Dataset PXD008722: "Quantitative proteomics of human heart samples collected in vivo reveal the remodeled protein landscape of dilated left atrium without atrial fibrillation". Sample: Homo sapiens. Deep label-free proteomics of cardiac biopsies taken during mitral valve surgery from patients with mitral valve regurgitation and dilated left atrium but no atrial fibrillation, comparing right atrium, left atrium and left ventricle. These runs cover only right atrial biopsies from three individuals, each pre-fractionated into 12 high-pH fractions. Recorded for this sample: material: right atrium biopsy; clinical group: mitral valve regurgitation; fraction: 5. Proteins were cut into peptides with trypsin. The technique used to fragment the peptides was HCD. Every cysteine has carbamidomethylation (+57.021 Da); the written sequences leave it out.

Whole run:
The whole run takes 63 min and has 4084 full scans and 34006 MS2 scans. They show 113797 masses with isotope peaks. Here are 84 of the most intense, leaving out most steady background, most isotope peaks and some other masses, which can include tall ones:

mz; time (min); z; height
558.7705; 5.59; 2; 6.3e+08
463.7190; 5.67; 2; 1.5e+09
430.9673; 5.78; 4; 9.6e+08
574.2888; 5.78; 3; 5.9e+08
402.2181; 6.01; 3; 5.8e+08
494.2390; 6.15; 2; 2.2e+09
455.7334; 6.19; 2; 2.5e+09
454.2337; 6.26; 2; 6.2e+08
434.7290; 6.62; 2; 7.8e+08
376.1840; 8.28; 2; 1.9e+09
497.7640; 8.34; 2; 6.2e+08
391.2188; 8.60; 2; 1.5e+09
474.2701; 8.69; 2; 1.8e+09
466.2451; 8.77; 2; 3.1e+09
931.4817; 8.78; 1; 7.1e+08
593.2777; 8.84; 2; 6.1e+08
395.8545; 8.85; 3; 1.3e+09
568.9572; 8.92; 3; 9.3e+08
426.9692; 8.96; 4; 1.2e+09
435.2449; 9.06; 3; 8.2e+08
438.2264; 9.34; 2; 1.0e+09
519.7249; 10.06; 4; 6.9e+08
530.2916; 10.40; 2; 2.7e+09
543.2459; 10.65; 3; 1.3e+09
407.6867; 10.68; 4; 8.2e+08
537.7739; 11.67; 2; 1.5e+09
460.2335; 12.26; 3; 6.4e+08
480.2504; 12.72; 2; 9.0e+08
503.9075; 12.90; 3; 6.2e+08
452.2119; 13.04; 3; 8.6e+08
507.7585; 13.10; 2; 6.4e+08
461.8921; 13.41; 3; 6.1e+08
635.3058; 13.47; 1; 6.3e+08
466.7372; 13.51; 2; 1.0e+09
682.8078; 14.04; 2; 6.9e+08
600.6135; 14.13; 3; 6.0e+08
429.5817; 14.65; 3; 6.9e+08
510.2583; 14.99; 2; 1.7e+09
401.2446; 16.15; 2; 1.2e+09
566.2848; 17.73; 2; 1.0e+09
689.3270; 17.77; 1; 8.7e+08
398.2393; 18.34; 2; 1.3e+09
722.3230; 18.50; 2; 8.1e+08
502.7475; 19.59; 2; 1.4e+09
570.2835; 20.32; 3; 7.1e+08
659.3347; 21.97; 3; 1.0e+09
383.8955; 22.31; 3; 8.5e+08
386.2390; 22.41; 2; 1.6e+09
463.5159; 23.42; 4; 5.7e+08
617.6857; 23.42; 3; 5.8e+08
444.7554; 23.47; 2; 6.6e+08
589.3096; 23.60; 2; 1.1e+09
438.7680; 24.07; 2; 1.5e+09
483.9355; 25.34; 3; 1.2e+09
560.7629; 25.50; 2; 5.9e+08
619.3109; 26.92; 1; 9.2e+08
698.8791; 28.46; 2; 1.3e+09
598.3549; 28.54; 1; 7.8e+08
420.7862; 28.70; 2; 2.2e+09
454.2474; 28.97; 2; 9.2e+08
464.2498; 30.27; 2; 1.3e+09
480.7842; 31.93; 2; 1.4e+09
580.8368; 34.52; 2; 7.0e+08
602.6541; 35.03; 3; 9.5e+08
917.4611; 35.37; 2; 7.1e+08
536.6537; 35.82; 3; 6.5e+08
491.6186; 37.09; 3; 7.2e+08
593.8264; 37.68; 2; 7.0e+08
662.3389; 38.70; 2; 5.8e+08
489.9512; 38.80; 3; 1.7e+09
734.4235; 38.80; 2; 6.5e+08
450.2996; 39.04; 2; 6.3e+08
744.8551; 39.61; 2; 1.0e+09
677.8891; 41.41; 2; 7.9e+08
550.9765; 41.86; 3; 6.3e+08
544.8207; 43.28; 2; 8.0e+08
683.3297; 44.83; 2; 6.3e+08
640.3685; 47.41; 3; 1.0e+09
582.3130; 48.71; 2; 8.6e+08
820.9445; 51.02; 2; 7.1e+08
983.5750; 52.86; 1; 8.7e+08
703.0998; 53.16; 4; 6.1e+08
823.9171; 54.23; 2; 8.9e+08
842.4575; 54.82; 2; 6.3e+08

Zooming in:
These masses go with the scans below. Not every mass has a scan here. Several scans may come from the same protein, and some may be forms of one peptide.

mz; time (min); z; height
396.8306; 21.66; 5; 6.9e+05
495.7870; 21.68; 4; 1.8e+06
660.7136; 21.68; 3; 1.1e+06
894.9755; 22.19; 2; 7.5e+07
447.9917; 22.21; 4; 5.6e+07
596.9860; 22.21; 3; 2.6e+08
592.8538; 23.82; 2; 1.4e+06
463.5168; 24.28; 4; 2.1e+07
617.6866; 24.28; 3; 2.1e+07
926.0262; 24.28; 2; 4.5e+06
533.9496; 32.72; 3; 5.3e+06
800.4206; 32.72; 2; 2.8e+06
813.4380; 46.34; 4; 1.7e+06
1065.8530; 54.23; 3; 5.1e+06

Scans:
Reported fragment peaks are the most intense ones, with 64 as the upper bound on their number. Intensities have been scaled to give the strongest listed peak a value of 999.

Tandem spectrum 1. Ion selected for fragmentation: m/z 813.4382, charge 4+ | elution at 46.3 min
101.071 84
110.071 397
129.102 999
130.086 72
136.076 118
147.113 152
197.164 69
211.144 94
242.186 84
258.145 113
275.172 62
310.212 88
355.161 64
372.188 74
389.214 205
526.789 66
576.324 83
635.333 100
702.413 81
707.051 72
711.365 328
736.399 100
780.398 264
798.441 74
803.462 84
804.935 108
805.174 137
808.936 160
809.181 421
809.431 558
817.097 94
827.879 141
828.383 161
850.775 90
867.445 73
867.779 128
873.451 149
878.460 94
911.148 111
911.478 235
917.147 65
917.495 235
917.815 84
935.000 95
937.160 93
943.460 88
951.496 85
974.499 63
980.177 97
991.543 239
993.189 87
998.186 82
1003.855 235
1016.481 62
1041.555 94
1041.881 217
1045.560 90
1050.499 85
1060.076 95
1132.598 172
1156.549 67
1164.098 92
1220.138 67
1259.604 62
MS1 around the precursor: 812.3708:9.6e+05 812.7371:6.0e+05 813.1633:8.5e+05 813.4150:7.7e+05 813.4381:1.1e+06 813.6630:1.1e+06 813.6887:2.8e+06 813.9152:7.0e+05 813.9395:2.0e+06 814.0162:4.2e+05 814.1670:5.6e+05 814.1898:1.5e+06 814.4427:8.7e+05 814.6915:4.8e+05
Ions assigned: y1 = 147.11, y2 = 275.17, y3 = 389.21, y6 = 702.41, y7 = 803.46, y9 = 1045.56, y10 = 1132.60, y11^2 = 635.33, y21^2 = 1220.14, y24^3 = 937.16, y25^3 = 980.18, y26^3 = 1003.86, y27^3 = 1041.56, b2 = 242.19, b15^2 = 878.46, b16^2 = 935.00, b17^2 = 991.54, b18^2 = 1060.08, b18^3 = 707.05, b24^3 = 917.15, y1-H2O = 129.10, y1-NH3 = 130.09, y2-NH3 = 258.15, y3-NH3 = 372.19, b14-H2O^2 = 804.94, p-H2O^4 = 808.94, p-NH3^4 = 809.18, imm(Q) = 101.07, imm(H) = 110.07, p-NH3^4 13C = 809.43, y27^3 13C = 1041.88
First choice: KLAEQELIETSERVQ[+0.9840]LLHSQNTSLINQK - fair, 65%; or KLAEQ[+0.9840]ELIETSERVQLLHSQNTSLINQK - speculative, 25%
The peaks do not settle the modification site.

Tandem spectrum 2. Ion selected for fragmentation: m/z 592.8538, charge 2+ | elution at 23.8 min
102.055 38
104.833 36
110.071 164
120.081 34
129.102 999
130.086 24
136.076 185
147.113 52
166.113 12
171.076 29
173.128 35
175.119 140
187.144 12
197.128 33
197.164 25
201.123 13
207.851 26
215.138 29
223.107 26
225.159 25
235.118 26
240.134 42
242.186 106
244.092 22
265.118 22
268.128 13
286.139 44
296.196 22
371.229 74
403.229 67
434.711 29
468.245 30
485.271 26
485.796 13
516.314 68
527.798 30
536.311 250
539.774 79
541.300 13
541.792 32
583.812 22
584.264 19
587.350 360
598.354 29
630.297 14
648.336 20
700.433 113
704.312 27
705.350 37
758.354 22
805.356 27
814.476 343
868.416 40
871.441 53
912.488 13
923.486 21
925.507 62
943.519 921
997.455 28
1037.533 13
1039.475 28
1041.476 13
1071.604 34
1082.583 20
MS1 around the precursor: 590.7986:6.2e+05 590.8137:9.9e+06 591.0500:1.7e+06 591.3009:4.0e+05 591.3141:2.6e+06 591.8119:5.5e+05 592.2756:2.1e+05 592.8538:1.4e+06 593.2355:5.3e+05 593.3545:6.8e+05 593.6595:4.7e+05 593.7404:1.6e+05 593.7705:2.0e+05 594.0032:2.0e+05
Ions assigned: y1 = 175.12, y3 = 403.23, y4 = 516.31, y5 = 587.35, y6 = 700.43, y7 = 814.48, y8 = 943.52, y9 = 1071.60, y9^2 = 536.31, b2 = 242.19, b3 = 371.23, b4 = 485.27, b5 = 598.35, y8-H2O = 925.51, y9-NH3^2 = 527.80, b2-NH3 = 225.16, b4-NH3 = 468.25, int EN = 244.09, imm(E) = 102.06
First choice: LKENIAIVER - firm, 99%

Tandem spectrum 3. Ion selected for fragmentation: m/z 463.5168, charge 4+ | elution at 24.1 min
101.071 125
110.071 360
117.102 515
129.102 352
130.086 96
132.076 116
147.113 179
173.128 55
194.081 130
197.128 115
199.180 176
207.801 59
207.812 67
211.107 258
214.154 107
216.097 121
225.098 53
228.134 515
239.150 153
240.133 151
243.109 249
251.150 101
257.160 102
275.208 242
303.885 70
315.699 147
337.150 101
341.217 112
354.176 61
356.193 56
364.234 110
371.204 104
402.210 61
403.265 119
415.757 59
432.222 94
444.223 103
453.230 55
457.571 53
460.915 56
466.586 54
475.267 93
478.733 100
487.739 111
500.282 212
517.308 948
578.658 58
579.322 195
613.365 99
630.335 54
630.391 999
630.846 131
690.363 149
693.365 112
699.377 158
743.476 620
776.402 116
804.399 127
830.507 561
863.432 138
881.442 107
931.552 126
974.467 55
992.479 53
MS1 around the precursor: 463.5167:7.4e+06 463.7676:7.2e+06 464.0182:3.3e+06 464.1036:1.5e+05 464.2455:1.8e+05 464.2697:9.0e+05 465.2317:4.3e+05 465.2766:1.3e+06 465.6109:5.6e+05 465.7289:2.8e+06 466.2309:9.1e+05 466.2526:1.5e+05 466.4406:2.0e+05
Ions assigned: y1 = 147.11, y2 = 275.21, y3 = 403.27, y4 = 517.31, y5 = 630.39, y5^2 = 315.70, y6 = 743.48, y7 = 830.51, y7^2 = 415.76, y8 = 931.55, y11^2 = 630.85, y12^2 = 699.38, y12^3 = 466.59, b2 = 228.13, b3 = 341.22, y1-H2O = 129.10, y1-NH3 = 130.09, y4-NH3 = 500.28, y5-NH3 = 613.37, b2-NH3 = 211.11, int SQ = 216.10, int HS = 225.10, int QN = 243.11, int LH = 251.15, int QK = 257.16, int INQ = 356.19, int LLH = 364.23, int NQK = 371.20, imm(Q) = 101.07, imm(H) = 110.07
First choice: VQLLHSQNTSLINQKK - firm, 99%

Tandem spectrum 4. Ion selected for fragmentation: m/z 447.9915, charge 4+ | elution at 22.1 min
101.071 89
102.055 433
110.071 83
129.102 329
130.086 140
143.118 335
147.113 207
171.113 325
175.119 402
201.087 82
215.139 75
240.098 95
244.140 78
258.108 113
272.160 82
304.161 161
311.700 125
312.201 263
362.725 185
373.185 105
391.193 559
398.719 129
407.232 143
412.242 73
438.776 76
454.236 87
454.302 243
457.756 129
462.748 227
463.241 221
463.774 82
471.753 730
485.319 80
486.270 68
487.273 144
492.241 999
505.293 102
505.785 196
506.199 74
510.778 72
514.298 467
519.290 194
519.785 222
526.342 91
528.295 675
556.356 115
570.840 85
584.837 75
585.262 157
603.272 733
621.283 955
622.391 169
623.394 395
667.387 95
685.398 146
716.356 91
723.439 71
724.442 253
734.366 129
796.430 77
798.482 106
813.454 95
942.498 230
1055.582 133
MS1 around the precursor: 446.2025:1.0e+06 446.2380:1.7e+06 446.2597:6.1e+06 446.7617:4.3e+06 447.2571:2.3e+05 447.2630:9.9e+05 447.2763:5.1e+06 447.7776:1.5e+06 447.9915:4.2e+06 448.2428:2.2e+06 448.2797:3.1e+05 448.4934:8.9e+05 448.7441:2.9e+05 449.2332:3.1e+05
Ions assigned: y1 = 175.12, y2 = 304.16, y3 = 391.19, y4 = 492.24, y5 = 621.28, y6 = 734.37, b2 = 244.14, b4 = 485.32, b5 = 556.36, b6 = 685.40, b7 = 813.45, b7^2 = 407.23, b8 = 942.50, b8^2 = 471.75, b9 = 1055.58, b9^2 = 528.30, b10^2 = 584.84, y3-H2O = 373.19, y5-H2O = 603.27, y6-H2O = 716.36, b6-H2O = 667.39, b7-NH3 = 796.43, b7-NH3^2 = 398.72, b8-H2O^2 = 462.75, b8-NH3^2 = 463.24, b9-H2O^2 = 519.29, b9-NH3^2 = 519.79, int AE = 201.09, int EQ-H2O = 240.10, int EQ = 258.11, imm(Q) = 101.07, imm(E) = 102.06
First choice: SRKLAEQELIETSER - firm, 99%
Likely interfering peptide: AVTPAPPIK, 2+, precursor 447.28. Ions: y1 = 147.11, b2 = 171.11, b3 = 272.16, y4 = 454.30, y6 = 622.39, y7 = 723.44

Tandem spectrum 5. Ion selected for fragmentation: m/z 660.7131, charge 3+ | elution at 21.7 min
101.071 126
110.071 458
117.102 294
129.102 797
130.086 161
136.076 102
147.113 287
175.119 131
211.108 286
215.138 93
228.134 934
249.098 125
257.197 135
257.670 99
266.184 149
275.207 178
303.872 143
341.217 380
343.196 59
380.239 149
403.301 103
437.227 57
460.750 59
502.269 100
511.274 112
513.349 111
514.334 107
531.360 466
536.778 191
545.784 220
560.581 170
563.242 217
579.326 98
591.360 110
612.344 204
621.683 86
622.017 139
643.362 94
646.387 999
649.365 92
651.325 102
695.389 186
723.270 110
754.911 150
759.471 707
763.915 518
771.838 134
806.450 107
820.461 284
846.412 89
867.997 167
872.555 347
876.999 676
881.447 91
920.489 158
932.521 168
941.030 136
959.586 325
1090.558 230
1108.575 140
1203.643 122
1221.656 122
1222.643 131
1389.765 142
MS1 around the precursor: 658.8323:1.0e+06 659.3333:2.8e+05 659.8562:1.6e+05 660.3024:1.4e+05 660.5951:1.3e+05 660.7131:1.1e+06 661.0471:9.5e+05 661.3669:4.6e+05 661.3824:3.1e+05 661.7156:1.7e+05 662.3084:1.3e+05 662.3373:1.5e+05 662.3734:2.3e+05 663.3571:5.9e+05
Against scan 3, the neutral mass is about 129.08 Da heavier. Shared peaks include that scan's b2, b3, y1 and y2. Shifted by that mass, divided by the ion's charge: that scan's y4 to 646.39 (y5 here), y5 to 759.47 (y6 here), y5^2 to 380.24 (y6^2 here), y6 to 872.56 (y7 here), y7 to 959.59 (y8 here).
Ions assigned: y1 = 147.11, y2 = 275.21, y3 = 403.30, y4 = 531.36, y4^2 = 266.18, y5 = 646.39, y6 = 759.47, y6^2 = 380.24, y7 = 872.56, y8 = 959.59, y12 = 1389.77, y12^2 = 695.39, y13^2 = 763.92, y14^2 = 820.46, y15^2 = 877.00, y16^2 = 941.03, b2 = 228.13, b3 = 341.22, b5 = 591.36, b7 = 806.45, b8 = 920.49, b8^2 = 460.75, b9^2 = 511.27, b10 = 1108.58, b11 = 1221.66, y1-H2O = 129.10, y1-NH3 = 130.09, y2-H2O = 257.20, y4-H2O = 513.35, y4-NH3 = 514.33, y4-NH3^2 = 257.67, y10-NH3^2 = 579.33, y11-NH3^2 = 643.36, y13-H2O^2 = 754.91, y15-H2O^2 = 868.00, y16-NH3^2 = 932.52, b2-NH3 = 211.11, b9-H2O^2 = 502.27, b10-H2O = 1090.56, b10-H2O^2 = 545.78, b11-H2O = 1203.64, imm(Q) = 101.07, imm(H) = 110.07
First choice: VQLLHSQNTSLIN[+0.9840]QKKK - firm, 99%

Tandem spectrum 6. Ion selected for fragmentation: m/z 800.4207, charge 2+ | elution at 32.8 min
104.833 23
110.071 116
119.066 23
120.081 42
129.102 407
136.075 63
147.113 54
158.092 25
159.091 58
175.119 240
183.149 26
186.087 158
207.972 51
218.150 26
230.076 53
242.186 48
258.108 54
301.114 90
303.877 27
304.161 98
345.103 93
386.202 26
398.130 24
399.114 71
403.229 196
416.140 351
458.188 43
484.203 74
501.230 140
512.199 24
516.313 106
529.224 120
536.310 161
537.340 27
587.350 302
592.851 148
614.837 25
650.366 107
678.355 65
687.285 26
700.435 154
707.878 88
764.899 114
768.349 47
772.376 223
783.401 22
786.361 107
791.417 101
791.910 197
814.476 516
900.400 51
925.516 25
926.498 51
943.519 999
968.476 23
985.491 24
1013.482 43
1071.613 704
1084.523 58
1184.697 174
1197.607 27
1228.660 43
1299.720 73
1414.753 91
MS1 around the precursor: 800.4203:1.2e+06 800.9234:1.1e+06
Against scan 2, the neutral mass is about 415.13 Da heavier. Shared peaks include scan 2's y3, y4, y5, y6, y7, y8, y9 and y9^2. Shifted by that mass: that scan's b3 to 786.36 (b7 here), b4 to 900.40 (b8 here), b5 to 1013.48 (b9 here).
Ions assigned: y1 = 175.12, y2 = 304.16, y3 = 403.23, y4 = 516.31, y5 = 587.35, y6 = 700.44, y7 = 814.48, y8 = 943.52, y9 = 1071.61, y9^2 = 536.31, y10 = 1184.70, y10^2 = 592.85, y11 = 1299.72, y11^2 = 650.37, y12 = 1414.75, y12^2 = 707.88, y13^2 = 764.90, b2 = 186.09, b3 = 301.11, b4 = 416.14, b5 = 529.22, b7 = 786.36, b8 = 900.40, b9 = 1013.48, b10 = 1084.52, b11 = 1197.61, y3-NH3 = 386.20, y8-H2O = 925.52, y8-NH3 = 926.50, b4-H2O = 398.13, b4-NH3 = 399.11, b5-NH3 = 512.20, b7-H2O = 768.35, a2 = 158.09, a5 = 501.23, a9 = 985.49, p-H2O^2 = 791.42, p-NH3^2 = 791.91, int ND = 230.08, int LK = 242.19, int NDD = 345.10, int NDDL = 458.19
First choice: ANDDLKENIAIVER - firm, 99%

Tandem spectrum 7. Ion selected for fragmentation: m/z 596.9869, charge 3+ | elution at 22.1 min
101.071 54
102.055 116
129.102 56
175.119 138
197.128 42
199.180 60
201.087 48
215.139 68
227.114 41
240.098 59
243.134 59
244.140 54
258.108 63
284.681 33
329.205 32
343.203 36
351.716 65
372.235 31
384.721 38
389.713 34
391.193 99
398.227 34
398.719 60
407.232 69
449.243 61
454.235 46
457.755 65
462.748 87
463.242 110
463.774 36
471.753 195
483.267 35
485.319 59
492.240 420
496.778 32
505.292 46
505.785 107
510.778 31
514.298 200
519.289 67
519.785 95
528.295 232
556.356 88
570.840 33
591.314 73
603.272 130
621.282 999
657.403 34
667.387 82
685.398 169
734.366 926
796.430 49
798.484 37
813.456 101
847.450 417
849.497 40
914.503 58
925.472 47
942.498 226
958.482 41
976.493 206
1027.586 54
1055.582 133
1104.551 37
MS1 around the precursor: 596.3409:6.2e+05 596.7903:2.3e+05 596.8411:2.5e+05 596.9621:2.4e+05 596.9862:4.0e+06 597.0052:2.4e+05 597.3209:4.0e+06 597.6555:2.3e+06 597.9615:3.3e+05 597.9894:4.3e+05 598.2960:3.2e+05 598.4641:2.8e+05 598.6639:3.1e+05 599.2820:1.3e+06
Same neutral mass as scan 4, in a different charge state and at about the same time. The peaks in common include scan 4's b8^2, b9, b9^2, y1, y3, y4, y5 and y6.
Ions assigned: y1 = 175.12, y3 = 391.19, y4 = 492.24, y5 = 621.28, y6 = 734.37, y7 = 847.45, y8 = 976.49, y9 = 1104.55, b2 = 244.14, b3 = 372.24, b4 = 485.32, b5 = 556.36, b6 = 685.40, b6^2 = 343.20, b7 = 813.46, b7^2 = 407.23, b8 = 942.50, b8^2 = 471.75, b9 = 1055.58, b9^2 = 528.30, y5-H2O = 603.27, y8-H2O = 958.48, b2-NH3 = 227.11, b6-H2O = 667.39, b7-NH3 = 796.43, b7-H2O^2 = 398.23, b7-NH3^2 = 398.72, b8-NH3 = 925.47, b8-H2O^2 = 462.75, b8-NH3^2 = 463.24, b9-H2O^2 = 519.29, b9-NH3^2 = 519.79, a6 = 657.40, a8 = 914.50, a9 = 1027.59, p-NH3^3 = 591.31, int AE = 201.09, int EL-CO = 215.14, int EQ-H2O = 240.10, int EL = 243.13, int EQ = 258.11, imm(Q) = 101.07, imm(E) = 102.06
First choice: SRKLAEQELIETSER - firm, 99%

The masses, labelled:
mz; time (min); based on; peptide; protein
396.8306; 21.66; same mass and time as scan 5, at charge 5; VQLLHSQNTSLIN[+0.9840]QKKK; MYH6 (or a close relative)
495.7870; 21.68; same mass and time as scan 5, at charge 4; VQLLHSQNTSLIN[+0.9840]QKKK; MYH6 (or a close relative)
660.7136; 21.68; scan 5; VQLLHSQNTSLIN[+0.9840]QKKK; MYH6 (or a close relative)
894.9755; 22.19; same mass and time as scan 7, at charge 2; SRKLAEQELIETSER; MYH6 (or a close relative)
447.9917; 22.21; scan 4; SRKLAEQELIETSER; MYH6 (or a close relative)
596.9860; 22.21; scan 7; SRKLAEQELIETSER; MYH6 (or a close relative)
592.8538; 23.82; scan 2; LKENIAIVER; MYH6 (or a close relative)
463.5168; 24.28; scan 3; VQLLHSQNTSLINQKK; MYH6 (or a close relative)
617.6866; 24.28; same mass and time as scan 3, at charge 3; VQLLHSQNTSLINQKK; MYH6 (or a close relative)
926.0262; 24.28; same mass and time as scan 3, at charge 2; VQLLHSQNTSLINQKK; MYH6 (or a close relative)
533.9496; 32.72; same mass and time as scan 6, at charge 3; ANDDLKENIAIVER; MYH6 (or a close relative)
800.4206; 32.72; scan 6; ANDDLKENIAIVER; MYH6 (or a close relative)
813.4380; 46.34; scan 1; KLAEQELIETSERVQ[+0.9840]LLHSQNTSLINQK (site uncertain); MYH6 (or a close relative)
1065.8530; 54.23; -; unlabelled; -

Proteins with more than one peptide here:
- Scans 1, 2, 3, 4, 5, 6 and 7: 6 peptides of Myosin-6 (MYH6, P13533). These scans cover residues 1665-1678 and 1700-1731 of its 1939 residues. Each could also come from a close relative.